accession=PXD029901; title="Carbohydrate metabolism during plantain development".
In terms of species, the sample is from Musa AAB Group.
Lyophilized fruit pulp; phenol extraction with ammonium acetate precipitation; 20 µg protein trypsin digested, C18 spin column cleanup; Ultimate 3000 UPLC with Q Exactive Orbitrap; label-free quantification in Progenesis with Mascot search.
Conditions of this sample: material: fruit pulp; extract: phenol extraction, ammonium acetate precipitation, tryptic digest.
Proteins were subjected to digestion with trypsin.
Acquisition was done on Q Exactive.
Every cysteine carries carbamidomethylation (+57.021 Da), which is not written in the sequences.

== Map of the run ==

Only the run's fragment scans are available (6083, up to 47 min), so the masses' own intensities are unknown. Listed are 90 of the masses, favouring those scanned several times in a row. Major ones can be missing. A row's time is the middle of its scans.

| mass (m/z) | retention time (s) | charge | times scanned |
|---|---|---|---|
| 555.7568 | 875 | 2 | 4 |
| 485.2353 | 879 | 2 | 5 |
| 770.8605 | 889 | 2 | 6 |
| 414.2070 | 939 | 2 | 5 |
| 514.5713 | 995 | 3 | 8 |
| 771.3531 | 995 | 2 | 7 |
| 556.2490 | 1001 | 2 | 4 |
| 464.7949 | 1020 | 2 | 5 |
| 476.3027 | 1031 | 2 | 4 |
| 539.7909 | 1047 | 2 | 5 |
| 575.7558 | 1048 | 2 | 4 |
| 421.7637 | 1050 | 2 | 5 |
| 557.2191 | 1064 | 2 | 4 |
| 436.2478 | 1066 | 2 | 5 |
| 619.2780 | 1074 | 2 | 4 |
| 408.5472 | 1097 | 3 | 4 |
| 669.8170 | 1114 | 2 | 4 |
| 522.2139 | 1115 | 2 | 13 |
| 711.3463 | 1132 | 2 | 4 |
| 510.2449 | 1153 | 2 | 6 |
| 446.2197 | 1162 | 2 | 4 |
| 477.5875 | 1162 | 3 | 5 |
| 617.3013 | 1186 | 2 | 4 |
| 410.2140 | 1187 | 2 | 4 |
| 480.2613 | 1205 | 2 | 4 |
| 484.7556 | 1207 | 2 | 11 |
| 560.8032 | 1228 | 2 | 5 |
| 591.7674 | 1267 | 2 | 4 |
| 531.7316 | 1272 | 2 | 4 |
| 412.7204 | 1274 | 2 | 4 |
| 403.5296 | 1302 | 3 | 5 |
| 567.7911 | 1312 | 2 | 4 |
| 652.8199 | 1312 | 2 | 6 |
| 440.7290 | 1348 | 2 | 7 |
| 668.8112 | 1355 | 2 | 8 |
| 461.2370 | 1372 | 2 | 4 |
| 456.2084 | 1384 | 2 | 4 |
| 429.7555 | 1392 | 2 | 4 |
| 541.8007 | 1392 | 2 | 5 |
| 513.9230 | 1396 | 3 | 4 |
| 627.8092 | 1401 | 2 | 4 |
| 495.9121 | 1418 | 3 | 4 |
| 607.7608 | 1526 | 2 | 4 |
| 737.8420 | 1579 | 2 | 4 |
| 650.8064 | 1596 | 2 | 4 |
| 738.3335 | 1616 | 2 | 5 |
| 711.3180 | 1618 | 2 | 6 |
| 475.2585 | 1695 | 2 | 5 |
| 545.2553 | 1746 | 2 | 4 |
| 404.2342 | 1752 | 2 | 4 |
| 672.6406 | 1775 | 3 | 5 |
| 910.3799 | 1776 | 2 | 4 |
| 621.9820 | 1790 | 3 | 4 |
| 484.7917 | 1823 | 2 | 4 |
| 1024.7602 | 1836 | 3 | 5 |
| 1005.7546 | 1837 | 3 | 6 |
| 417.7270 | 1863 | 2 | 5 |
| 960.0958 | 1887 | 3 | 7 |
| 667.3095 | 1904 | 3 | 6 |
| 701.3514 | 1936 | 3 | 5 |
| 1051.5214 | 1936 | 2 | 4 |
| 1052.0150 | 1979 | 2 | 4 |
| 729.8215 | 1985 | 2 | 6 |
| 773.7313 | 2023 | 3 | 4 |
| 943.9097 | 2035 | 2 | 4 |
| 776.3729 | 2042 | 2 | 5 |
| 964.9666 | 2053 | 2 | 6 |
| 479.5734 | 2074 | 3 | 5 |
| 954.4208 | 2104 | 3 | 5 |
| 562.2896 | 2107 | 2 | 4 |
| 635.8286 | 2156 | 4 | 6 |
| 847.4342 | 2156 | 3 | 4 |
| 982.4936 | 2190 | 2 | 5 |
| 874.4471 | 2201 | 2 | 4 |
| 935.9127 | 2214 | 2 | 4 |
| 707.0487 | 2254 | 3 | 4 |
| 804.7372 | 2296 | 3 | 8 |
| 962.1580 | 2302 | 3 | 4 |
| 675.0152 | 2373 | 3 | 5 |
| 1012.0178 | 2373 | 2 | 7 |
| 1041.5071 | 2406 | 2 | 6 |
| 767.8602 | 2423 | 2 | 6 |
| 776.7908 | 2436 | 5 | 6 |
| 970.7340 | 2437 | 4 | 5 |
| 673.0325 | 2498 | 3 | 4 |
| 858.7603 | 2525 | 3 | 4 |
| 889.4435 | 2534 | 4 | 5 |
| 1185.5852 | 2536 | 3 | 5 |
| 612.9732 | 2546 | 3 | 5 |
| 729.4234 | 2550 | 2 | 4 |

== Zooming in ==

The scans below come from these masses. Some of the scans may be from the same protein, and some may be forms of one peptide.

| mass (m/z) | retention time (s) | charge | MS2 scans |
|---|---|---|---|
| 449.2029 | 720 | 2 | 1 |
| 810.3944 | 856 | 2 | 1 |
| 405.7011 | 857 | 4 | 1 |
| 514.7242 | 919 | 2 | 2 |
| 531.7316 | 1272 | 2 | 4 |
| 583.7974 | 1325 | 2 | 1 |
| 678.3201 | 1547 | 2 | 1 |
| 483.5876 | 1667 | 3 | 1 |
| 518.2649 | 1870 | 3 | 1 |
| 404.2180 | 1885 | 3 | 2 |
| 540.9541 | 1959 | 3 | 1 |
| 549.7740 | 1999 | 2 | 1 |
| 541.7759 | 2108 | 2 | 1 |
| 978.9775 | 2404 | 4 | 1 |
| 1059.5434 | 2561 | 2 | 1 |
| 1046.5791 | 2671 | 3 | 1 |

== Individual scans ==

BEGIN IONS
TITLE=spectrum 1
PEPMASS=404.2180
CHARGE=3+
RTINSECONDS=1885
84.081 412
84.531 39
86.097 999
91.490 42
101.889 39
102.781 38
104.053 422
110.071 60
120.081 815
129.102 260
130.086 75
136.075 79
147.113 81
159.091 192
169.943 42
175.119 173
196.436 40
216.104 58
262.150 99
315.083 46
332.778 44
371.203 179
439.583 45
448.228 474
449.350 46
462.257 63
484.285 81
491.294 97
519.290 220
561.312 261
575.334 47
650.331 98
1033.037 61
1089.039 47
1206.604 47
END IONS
Identified fragments: 86.097 -> immonium L/I; 448.228 -> y3; 104.053 -> immonium M; 84.081 -> immonium K-17; 561.312 -> y4; 519.290 -> b5; 159.091 -> immonium W; 175.119 -> y1; 262.150 -> y2; 650.331 -> b6; 491.294 -> a5; 136.075 -> immonium Y; 216.104 -> y3-17^2+
Candidates:
1. KYGGIMLWSR, probability 65%
2. KYGGIMIWSR, probability 30%
Protein: chitinase (GSMUA_94060.1, A0A8D6ZNU5, Musa acuminata)

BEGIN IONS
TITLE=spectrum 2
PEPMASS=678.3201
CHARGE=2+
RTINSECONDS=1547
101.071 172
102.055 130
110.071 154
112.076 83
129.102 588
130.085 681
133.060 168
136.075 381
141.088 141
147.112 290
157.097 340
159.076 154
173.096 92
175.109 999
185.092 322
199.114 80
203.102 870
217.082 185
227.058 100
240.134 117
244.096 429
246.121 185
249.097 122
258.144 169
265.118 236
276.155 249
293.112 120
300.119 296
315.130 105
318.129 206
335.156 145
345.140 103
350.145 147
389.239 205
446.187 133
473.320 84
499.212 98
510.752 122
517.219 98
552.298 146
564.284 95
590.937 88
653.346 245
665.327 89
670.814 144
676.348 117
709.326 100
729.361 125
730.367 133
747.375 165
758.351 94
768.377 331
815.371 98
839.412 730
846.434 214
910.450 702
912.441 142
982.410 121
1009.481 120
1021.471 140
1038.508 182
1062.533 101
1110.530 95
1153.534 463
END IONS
Identified fragments: 175.109 -> a2; 203.102 -> b2; 839.412 -> y7; 910.450 -> y8; 130.085 -> y1-17; 129.102 -> y1-18; 1153.534 -> y10; 136.075 -> immonium Y; 768.377 -> y6; 185.092 -> b2-18; 300.119 -> b3-18; 147.112 -> y1; 276.155 -> y2; 653.346 -> y5; 265.118 -> internal TY; 318.129 -> b3; 389.239 -> y3; 217.082 -> internal TD; 1038.508 -> y9; 101.071 -> immonium Q; 258.144 -> y2-18; 552.298 -> y4; 446.187 -> b4; 102.055 -> immonium E; 510.752 -> y9-18^2+; 315.130 -> internal DQA; 345.140 -> internal TDQ; 499.212 -> b5-18; 517.219 -> b5
Candidates:
1. TTDQAADTYIEK, probability 99%
Protein: (wild Malaysian banana) hypothetical protein (GSMUA_242100.1, A0A804KMW3, Musa acuminata)

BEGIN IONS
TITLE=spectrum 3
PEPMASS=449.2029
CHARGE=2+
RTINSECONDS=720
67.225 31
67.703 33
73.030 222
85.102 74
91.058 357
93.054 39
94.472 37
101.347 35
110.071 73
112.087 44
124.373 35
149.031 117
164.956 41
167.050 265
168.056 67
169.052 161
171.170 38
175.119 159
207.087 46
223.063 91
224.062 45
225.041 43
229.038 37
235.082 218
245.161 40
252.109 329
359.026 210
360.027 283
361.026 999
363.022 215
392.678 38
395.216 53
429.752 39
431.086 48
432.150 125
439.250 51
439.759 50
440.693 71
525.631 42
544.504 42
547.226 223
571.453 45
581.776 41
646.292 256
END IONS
Identified fragments: 252.109 -> b2; 646.292 -> y5; 547.226 -> y4; 235.082 -> b2-17; 175.119 -> y1; 110.071 -> immonium H; 440.693 -> p-17^2+; 112.087 -> immonium R-17
Candidates:
1. NHVCPDR, probability 95%
Protein: chitinase (GSMUA_94060.1, A0A8D6ZNU5, Musa acuminata)

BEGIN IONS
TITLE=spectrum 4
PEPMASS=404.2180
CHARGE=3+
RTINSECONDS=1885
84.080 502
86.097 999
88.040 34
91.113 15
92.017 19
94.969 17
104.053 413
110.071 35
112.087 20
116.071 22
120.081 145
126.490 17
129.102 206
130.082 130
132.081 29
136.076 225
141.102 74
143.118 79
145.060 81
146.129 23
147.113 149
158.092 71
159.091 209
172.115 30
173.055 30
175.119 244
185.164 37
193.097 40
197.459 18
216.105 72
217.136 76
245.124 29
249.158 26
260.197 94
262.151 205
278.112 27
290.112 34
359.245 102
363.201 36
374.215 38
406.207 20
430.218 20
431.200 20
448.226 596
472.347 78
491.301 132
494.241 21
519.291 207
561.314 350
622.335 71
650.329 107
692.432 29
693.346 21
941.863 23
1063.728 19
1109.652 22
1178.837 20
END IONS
Identified fragments: 86.097 -> immonium L/I; 448.226 -> y3; 84.080 -> immonium K-17; 104.053 -> immonium M; 561.314 -> y4; 175.119 -> y1; 136.076 -> immonium Y; 159.091 -> immonium W; 519.291 -> b5; 262.151 -> y2; 650.329 -> b6; 216.105 -> y3-17^2+; 158.092 -> y1-17; 622.335 -> a6; 245.124 -> y2-17; 278.112 -> internal YGG; 431.200 -> y3-17; 406.207 -> b4; 112.087 -> immonium R-17; 430.218 -> y3-18
Candidates:
1. KYGGIMLWSR, probability 65%
2. KYGGIMIWSR, probability 30%
Protein: chitinase (GSMUA_94060.1, A0A8D6ZNU5, Musa acuminata)

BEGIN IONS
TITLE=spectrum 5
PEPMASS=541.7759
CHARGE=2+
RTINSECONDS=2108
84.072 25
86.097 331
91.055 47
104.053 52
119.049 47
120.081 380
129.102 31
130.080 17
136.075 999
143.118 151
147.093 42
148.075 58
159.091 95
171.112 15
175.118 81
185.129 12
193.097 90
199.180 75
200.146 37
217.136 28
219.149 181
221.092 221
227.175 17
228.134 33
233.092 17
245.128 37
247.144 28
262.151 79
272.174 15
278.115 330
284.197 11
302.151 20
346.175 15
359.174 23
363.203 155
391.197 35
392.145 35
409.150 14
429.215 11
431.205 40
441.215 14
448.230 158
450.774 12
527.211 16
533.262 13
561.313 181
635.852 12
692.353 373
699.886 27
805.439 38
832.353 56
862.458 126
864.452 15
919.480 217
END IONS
Identified fragments: 136.075 -> immonium Y; 692.353 -> y5; 86.097 -> immonium L/I; 278.115 -> b3; 221.092 -> b2; 919.480 -> y8; 561.313 -> y4; 448.230 -> y3; 363.203 -> a4; 143.118 -> internal GI-28; 862.458 -> y7; 159.091 -> immonium W; 193.097 -> a2; 175.118 -> y1; 262.151 -> y2; 104.053 -> immonium M; 431.205 -> y3-17; 805.439 -> y6; 391.197 -> b4; 228.134 -> internal GGI; 359.174 -> internal GGIM; 302.151 -> internal GIM; 171.112 -> internal GI; 533.262 -> p-17^2+
Candidates:
1. YGGIMLWSR, probability 65%
2. YGGIMIWSR, probability 30%
Protein: chitinase (GSMUA_94060.1, A0A8D6ZNU5, Musa acuminata)

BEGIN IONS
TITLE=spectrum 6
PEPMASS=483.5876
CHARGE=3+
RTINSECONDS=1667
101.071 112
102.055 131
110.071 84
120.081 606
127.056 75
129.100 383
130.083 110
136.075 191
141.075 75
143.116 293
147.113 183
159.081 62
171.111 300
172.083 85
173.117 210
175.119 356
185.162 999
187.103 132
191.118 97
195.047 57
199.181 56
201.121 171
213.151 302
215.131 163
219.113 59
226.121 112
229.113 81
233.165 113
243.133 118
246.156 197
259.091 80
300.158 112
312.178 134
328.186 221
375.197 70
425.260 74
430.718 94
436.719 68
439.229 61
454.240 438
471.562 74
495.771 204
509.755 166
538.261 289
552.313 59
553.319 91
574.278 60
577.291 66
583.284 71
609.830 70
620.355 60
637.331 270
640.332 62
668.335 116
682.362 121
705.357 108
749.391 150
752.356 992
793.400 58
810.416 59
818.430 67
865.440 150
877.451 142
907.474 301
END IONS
Identified fragments: 454.240 -> y7^2+; 175.119 -> y1; 907.474 -> y7; 171.111 -> b2; 143.116 -> a2; 509.755 -> y8-18^2+; 312.178 -> y2; 102.055 -> immonium E; 682.362 -> y5; 668.335 -> y11^2+; 101.071 -> immonium Q; 553.319 -> y4; 110.071 -> immonium H; 425.260 -> y3; 583.284 -> y9^2+; 574.278 -> y9-18^2+; 810.416 -> y6; 793.400 -> y6-17
Candidates:
1. LGLEEPQEQLHR, probability 99%
Protein: (wild Malaysian banana) hypothetical protein (GSMUA_214110.1, A0A804IAU1, Musa acuminata)
Further peaks fit a co-eluting peptide: VLDVYEAR [z=2] - 246.156 -> y2; 328.186 -> b3; 375.197 -> y3; 538.261 -> y4; 637.331 -> y5; 752.356 -> y6; 865.440 -> y7

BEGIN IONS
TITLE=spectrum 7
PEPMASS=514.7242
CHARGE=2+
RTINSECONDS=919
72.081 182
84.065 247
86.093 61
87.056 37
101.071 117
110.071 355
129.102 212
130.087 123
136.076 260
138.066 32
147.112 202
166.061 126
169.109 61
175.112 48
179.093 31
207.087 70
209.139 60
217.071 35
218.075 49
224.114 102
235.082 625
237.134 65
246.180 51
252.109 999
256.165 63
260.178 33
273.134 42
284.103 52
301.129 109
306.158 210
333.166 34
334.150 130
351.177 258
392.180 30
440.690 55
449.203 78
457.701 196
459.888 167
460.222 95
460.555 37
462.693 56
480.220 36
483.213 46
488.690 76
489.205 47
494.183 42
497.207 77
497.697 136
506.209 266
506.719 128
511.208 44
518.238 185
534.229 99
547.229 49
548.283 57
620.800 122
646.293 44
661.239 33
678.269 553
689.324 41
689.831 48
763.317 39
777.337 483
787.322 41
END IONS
Against scan 3, this peptide measures about 131.04 Da heavier. Recurring here: that scan's b2. Shifted by that mass: that scan's y1 to 306.158 (y2 here), y4 to 678.269 (y5 here), y5 to 777.337 (y6 here).
Identified fragments: 252.109 -> b2; 235.082 -> b2-17; 678.269 -> y5; 777.337 -> y6; 110.071 -> immonium H; 506.209 -> p-17^2+; 351.177 -> b3; 306.158 -> y2; 457.701 -> y7^2+; 518.238 -> y4; 72.081 -> immonium V; 334.150 -> b3-17; 224.114 -> a2; 237.134 -> internal HV; 209.139 -> internal HV-28; 483.213 -> a4; 511.208 -> b4; 494.183 -> b4-17; 87.056 -> a1; 333.166 -> b3-18; 661.239 -> y5-17
Candidates:
1. NHVCPDRM, probability 99%
Protein: chitinase (GSMUA_94060.1, A0A8D6ZNU5, Musa acuminata)

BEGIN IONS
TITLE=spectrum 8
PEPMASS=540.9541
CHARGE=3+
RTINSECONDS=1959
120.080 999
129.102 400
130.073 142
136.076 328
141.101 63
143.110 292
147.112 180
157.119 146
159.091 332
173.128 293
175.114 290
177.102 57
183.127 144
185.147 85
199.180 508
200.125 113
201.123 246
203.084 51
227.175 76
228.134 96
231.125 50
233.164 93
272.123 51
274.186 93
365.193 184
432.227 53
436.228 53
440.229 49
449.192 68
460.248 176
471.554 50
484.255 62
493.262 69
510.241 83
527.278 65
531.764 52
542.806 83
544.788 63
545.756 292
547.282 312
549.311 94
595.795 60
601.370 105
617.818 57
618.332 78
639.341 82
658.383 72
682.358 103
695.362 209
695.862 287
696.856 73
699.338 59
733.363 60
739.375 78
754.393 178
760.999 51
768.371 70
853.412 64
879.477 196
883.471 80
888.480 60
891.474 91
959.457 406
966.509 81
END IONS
Identified fragments: 199.180 -> a2; 959.457 -> y8; 159.091 -> immonium W; 547.282 -> y5; 365.193 -> internal NLH; 754.393 -> y13^2+; 460.248 -> y4; 274.186 -> y2; 227.175 -> b2; 888.480 -> b8; 733.363 -> y6; 436.228 -> internal NLHA
Candidates:
1. ILNLHAPEWSGEVR, probability 99%
Protein: (wild Malaysian banana) hypothetical protein (GSMUA_58000.1, A0A804HYK7, Musa acuminata)

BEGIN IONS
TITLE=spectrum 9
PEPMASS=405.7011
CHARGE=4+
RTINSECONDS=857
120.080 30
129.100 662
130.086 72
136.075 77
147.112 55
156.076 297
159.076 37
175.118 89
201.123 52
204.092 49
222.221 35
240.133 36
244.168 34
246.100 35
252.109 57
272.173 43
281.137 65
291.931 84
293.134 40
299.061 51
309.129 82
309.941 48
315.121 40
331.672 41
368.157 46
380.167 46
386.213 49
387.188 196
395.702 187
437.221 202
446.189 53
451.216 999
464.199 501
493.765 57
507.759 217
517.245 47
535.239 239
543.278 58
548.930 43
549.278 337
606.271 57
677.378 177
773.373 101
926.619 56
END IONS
Identified fragments: 451.216 -> b7^2+; 464.199 -> y5; 156.076 -> y1; 535.239 -> y6; 507.759 -> b8^2+; 387.188 -> b6^2+; 773.373 -> b6; 309.129 -> internal GGGH; 543.278 -> b9^2+; 606.271 -> y7; 252.109 -> internal GGH; 204.092 -> y4^2+; 517.245 -> b4; 293.134 -> y2
Candidates:
1. HLEHQQQLAAGGGHH, probability 99%
Protein: (wild Malaysian banana) hypothetical protein (GSMUA_242100.1, A0A804KMW3, Musa acuminata)

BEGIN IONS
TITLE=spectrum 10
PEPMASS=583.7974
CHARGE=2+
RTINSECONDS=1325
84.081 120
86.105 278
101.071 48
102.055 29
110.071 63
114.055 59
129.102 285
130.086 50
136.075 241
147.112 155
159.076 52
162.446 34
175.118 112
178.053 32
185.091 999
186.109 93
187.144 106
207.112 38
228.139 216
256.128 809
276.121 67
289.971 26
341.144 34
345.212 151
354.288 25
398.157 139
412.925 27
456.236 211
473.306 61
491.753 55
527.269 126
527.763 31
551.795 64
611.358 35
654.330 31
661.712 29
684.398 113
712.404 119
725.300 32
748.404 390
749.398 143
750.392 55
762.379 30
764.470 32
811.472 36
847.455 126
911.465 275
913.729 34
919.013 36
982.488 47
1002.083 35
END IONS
Identified fragments: 185.091 -> b2; 256.128 -> b3; 748.404 -> y7; 129.102 -> y1-18; 911.465 -> y8; 136.075 -> immonium Y; 456.236 -> y8^2+; 147.112 -> y1; 345.212 -> y3; 527.269 -> y10^2+; 84.081 -> immonium K-17; 684.398 -> y7-64; 551.795 -> p-64^2+; 473.306 -> y4; 114.055 -> b1; 491.753 -> y9^2+; 130.086 -> y1-17; 982.488 -> y9
Candidates:
1. [+42.0106]-AAAYGAM[+15.9949]KPTK, probability 99%
Protein: (wild Malaysian banana) hypothetical protein (GSMUA_214110.1, A0A804IAU1, Musa acuminata)

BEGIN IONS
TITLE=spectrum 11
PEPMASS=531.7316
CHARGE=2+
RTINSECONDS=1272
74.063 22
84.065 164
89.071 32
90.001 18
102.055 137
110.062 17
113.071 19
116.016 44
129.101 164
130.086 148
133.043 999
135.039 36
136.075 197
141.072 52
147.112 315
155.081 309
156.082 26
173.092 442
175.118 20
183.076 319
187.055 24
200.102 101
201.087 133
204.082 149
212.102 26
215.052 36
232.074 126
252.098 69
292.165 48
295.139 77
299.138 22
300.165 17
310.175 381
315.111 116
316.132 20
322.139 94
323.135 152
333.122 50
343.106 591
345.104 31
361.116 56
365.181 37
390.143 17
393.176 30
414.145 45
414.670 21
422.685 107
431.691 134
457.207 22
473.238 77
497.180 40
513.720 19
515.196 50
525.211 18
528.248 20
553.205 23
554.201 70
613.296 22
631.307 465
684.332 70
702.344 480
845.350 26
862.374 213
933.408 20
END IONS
Identified fragments: 133.043 -> immonium C(cam); 343.106 -> b3-18; 702.344 -> y6; 631.307 -> y5; 173.092 -> a2; 310.175 -> y2; 183.076 -> b2-18; 147.112 -> y1; 862.374 -> y7; 136.075 -> immonium Y; 129.101 -> y1-18; 130.086 -> y1-17; 102.055 -> a1; 431.691 -> y7^2+; 201.087 -> b2; 232.074 -> internal AC; 422.685 -> y7-18^2+; 322.139 -> internal TGY; 473.238 -> y3; 684.332 -> y6-18; 361.116 -> b3; 333.122 -> a3; 515.196 -> b5-18; 292.165 -> y2-18; 414.145 -> b4-18; 393.176 -> internal ATGY; 845.350 -> y7-17; 613.296 -> y5-18; 933.408 -> y8; 390.143 -> internal CATG
Candidates:
1. EACATGYYK, probability 99%
Protein: chitinase (GSMUA_94060.1, A0A8D6ZNU5, Musa acuminata)

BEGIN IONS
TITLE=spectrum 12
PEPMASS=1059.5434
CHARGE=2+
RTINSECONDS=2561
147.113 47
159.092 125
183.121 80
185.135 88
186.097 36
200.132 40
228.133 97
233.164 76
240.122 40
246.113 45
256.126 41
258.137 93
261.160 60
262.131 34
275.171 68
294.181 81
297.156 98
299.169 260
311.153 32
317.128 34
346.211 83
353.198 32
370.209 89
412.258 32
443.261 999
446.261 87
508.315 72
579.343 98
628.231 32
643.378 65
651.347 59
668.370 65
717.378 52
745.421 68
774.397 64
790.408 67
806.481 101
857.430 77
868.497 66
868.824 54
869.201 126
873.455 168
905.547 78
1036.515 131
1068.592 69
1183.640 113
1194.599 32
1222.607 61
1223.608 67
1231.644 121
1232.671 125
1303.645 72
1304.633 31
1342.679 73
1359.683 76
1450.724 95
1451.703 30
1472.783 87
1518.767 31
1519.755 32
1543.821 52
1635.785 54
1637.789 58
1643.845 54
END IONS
Identified fragments: none made
Candidates: unidentified

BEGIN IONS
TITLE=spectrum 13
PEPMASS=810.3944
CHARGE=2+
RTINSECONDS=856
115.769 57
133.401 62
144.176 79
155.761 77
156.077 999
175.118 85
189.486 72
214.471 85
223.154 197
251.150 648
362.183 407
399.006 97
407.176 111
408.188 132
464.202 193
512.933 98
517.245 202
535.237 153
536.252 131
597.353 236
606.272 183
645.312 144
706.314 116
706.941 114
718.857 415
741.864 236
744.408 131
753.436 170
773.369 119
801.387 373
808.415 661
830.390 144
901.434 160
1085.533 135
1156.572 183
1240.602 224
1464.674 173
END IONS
The same neutral mass as scan 9, in a different charge state and at about the same time. Shared peaks include that scan's b4, b6, y1, y5, y6 and y7.
Identified fragments: 156.077 -> y1; 251.150 -> b2; 362.183 -> b3-18; 801.387 -> p-18^2+; 741.864 -> y14^2+; 1240.602 -> y12; 517.245 -> b4; 223.154 -> a2; 464.202 -> y5; 606.272 -> y7; 1156.572 -> b10; 901.434 -> b7; 535.237 -> y6; 645.312 -> b5; 830.390 -> y9-17; 1085.533 -> b9; 773.369 -> b6; 407.176 -> y4
Candidates:
1. HLEHQQQLAAGGGHH, probability 99%
Protein: (wild Malaysian banana) hypothetical protein (GSMUA_242100.1, A0A804KMW3, Musa acuminata)

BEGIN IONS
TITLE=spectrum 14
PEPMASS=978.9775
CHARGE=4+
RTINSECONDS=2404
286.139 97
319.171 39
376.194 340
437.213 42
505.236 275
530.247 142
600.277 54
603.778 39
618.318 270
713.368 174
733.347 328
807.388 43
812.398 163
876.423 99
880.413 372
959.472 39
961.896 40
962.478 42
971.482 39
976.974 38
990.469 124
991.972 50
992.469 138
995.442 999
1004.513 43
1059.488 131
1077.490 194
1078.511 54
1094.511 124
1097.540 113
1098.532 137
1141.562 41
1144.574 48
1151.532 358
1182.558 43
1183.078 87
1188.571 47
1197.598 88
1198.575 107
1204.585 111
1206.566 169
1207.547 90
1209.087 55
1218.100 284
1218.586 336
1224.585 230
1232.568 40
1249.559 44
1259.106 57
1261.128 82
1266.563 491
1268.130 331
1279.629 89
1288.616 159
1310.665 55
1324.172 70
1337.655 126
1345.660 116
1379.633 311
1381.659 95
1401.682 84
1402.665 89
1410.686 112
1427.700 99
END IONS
Identified fragments: 995.442 -> y9; 1266.563 -> y12; 880.413 -> y8; 1151.532 -> y11; 376.194 -> y4; 733.347 -> y7; 1379.633 -> y13; 1218.100 -> b23^2+; 505.236 -> y5; 618.318 -> y6; 1224.585 -> b10; 1077.490 -> b9; 713.368 -> b6; 1206.566 -> b10-18; 812.398 -> b23^3+; 1288.616 -> y26^2+; 530.247 -> b9-18^2+; 1059.488 -> b9-18; 1337.655 -> b11; 1094.511 -> y10; 990.469 -> b8; 876.423 -> b7; 286.139 -> internal LDG; 1381.659 -> b26^2+; 1207.547 -> b10-17; 1279.629 -> y26-18^2+; 1401.682 -> b27-17^2+; 1324.172 -> b25^2+; 1259.106 -> b24-17^2+; 1209.087 -> b23-18^2+; 600.277 -> b5; 991.972 -> b18^2+; 1144.574 -> y22^2+; 1182.558 -> b22^2+; 437.213 -> b4; 962.478 -> a8; 319.171 -> y3; 603.778 -> b10-18^2+
Candidates:
1. EVAHYIYNSFLGGSSSNRPLGNAVLDGVDFDIEGGSR, probability 99%
Protein: chitinase (GSMUA_94060.1, A0A8D6ZNU5, Musa acuminata)

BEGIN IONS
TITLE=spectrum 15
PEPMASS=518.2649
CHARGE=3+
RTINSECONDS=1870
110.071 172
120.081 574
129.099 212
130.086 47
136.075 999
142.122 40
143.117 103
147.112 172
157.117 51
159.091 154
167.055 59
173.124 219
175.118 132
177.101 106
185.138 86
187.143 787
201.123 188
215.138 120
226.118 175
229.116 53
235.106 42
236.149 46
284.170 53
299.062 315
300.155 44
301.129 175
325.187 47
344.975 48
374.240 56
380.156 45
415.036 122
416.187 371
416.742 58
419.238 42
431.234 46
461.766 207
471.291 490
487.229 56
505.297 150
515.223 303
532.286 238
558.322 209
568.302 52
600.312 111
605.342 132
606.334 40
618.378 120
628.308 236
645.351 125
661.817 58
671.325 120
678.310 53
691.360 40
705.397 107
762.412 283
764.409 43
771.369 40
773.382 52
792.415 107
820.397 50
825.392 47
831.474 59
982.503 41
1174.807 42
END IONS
Identified fragments: 136.075 -> immonium Y; 120.081 -> immonium F; 471.291 -> y4; 515.223 -> b4; 762.412 -> y7; 628.308 -> b5; 558.322 -> y5; 226.118 -> internal PQ; 301.129 -> b2; 110.071 -> immonium H; 147.112 -> y1; 600.312 -> a5; 705.397 -> y6; 487.229 -> a4; 374.240 -> y3; 130.086 -> y1-17; 325.187 -> internal PQV; 236.149 -> y4^2+; 235.106 -> internal FS
Candidates:
1. YHDVIYGFSPQVK, probability 99%
Protein: chitinase (GSMUA_94060.1, A0A8D6ZNU5, Musa acuminata)

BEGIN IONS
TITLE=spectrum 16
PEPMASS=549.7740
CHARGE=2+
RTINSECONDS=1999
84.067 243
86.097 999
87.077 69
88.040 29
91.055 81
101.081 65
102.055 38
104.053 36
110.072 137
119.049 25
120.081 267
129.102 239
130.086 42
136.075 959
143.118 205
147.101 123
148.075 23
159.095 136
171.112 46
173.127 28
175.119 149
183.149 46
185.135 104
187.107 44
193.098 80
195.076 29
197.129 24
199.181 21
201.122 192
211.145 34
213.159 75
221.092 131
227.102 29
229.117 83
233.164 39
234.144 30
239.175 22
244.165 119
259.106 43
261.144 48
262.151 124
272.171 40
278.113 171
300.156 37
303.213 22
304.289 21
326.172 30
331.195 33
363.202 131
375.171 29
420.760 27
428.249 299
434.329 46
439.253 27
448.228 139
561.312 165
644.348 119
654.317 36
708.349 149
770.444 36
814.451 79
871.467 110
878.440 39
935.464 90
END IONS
Identified fragments: 86.097 -> immonium L/I; 136.075 -> immonium Y; 143.118 -> internal GI-28; 278.113 -> b3; 561.312 -> y4; 175.119 -> y1; 708.349 -> y5; 448.228 -> y3; 221.092 -> b2; 262.151 -> y2; 644.348 -> y5-64; 935.464 -> y8; 193.098 -> a2; 814.451 -> y7-64; 171.112 -> internal GI; 104.053 -> immonium M; 375.171 -> internal GGIM[+15.9949]
Candidates:
1. YGGIM[+15.9949]LWSR, probability 65%
2. YGGIM[+15.9949]IWSR, probability 30%
Protein: chitinase (GSMUA_94060.1, A0A8D6ZNU5, Musa acuminata)

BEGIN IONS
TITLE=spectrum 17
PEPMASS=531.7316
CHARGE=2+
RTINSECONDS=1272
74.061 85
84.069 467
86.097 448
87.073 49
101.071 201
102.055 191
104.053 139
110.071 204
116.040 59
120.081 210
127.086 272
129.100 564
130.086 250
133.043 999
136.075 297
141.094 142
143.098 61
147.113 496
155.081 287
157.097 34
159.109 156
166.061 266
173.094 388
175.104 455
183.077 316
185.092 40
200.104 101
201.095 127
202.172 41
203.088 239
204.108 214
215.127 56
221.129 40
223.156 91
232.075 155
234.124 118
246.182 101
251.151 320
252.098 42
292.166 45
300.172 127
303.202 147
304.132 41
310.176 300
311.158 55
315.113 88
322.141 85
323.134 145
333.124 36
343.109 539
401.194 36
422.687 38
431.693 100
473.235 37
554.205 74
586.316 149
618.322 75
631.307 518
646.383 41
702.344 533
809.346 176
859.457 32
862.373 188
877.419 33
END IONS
Same precursor as scan 11 and at about the same time. Shared peaks include scan 11's y1, y2, y3, y5, y6, y7 and y7^2+.
Identified fragments: 133.043 -> immonium C(cam); 343.109 -> b3-18; 702.344 -> y6; 631.307 -> y5; 147.113 -> y1; 173.094 -> a2; 183.077 -> b2-18; 310.176 -> y2; 136.075 -> immonium Y; 130.086 -> y1-17; 102.055 -> a1; 862.373 -> y7; 431.693 -> y7^2+; 74.061 -> immonium T; 322.141 -> internal TGY; 292.166 -> y2-18; 422.687 -> y7-18^2+; 473.235 -> y3; 333.124 -> a3
Candidates:
1. EACATGYYK, probability 99%
Protein: chitinase (GSMUA_94060.1, A0A8D6ZNU5, Musa acuminata)

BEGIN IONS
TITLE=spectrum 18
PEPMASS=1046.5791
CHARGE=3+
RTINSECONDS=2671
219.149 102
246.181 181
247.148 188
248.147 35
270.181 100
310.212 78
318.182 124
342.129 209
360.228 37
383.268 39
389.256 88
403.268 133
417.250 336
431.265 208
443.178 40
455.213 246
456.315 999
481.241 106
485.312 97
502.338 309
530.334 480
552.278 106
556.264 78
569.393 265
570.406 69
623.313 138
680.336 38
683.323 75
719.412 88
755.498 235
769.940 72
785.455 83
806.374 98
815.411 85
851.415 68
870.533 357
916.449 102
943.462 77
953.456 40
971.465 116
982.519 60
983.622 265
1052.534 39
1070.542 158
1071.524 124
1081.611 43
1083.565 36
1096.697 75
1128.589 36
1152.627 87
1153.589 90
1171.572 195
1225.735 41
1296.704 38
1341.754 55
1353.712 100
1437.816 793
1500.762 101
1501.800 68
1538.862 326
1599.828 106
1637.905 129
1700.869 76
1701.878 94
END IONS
Identified fragments: 456.315 -> y4; 1437.816 -> y13; 530.334 -> b5; 870.533 -> y8; 417.250 -> b4; 1538.862 -> y14; 502.338 -> a5; 569.393 -> y5; 983.622 -> y9; 455.213 -> internal PDEL; 755.498 -> y7; 342.129 -> internal PDE; 431.265 -> internal FLGL; 247.148 -> b2; 246.181 -> y2; 1637.905 -> y15; 318.182 -> internal FLG; 552.278 -> internal PASPQA; 481.241 -> internal PASPQ; 1599.828 -> b17; 219.149 -> a2; 1500.762 -> b16; 1353.712 -> b15; 1701.878 -> b18 isotope; 719.412 -> y13^2+; 389.256 -> a4; 1152.627 -> b12; 785.455 -> b8; 310.212 -> internal VLP; 1700.869 -> b18; 1096.697 -> y10; 683.323 -> internal PDELID; 769.940 -> y14^2+; 1081.611 -> b11; 1225.735 -> y11; 443.178 -> internal TPDE; 1296.704 -> b14; 360.228 -> b3; 1128.589 -> y22^2+
Candidates:
1. VFLGLPASPQAAGSGFVTPDELIDSVLPIVK, probability 99%
Protein: chitinase (GSMUA_94060.1, A0A8D6ZNU5, Musa acuminata)

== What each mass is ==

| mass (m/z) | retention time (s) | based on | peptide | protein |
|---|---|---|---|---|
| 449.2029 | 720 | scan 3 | NHVCPDR | chitinase (A0A8D6ZNU5) |
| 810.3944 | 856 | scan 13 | HLEHQQQLAAGGGHH | (wild Malaysian banana) hypothetical protein (A0A804KMW3) |
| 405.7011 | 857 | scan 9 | HLEHQQQLAAGGGHH | (wild Malaysian banana) hypothetical protein (A0A804KMW3) |
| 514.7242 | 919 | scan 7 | NHVCPDRM | chitinase (A0A8D6ZNU5) |
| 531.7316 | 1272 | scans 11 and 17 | EACATGYYK | chitinase (A0A8D6ZNU5) |
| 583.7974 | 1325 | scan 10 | [+42.0106]-AAAYGAM[+15.9949]KPTK | (wild Malaysian banana) hypothetical protein (A0A804IAU1) |
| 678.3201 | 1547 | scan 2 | TTDQAADTYIEK | (wild Malaysian banana) hypothetical protein (A0A804KMW3) |
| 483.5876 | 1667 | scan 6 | LGLEEPQEQLHR | (wild Malaysian banana) hypothetical protein (A0A804IAU1) |
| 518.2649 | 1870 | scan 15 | YHDVIYGFSPQVK | chitinase (A0A8D6ZNU5) |
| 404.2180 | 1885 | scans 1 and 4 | KYGGIMLWSR (I or L uncertain) | chitinase (A0A8D6ZNU5) |
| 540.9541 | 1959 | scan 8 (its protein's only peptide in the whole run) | ILNLHAPEWSGEVR | (wild Malaysian banana) hypothetical protein (A0A804HYK7) (rests on one peptide) |
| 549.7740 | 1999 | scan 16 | YGGIM[+15.9949]LWSR (I or L uncertain) | chitinase (A0A8D6ZNU5) |
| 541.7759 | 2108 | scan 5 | YGGIMLWSR (I or L uncertain) | chitinase (A0A8D6ZNU5) |
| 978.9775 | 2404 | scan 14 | EVAHYIYNSFLGGSSSNRPLGNAVLDGVDFDIEGGSR | chitinase (A0A8D6ZNU5) |
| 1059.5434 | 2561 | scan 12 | unlabelled | - |
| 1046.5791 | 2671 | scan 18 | VFLGLPASPQAAGSGFVTPDELIDSVLPIVK | chitinase (A0A8D6ZNU5) |

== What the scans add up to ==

- Scans 1, 3, 4, 5, 7, 11, 14, 15, 16, 17 and 18: 8 peptides of chitinase (GSMUA_94060.1, A0A8D6ZNU5, Musa acuminata). These scans cover residues 65-73, 143-179, 261-291 and 295-325 of its 339 residues.
- Scans 2, 9 and 13: 2 peptides of (wild Malaysian banana) hypothetical protein (GSMUA_242100.1, A0A804KMW3, Musa acuminata). These scans cover residues 34-45 and 77-91 of its 91 residues.
- Scans 6 and 10: 2 peptides of (wild Malaysian banana) hypothetical protein (GSMUA_214110.1, A0A804IAU1, Musa acuminata). These scans cover residues 4-26 of its 126 residues.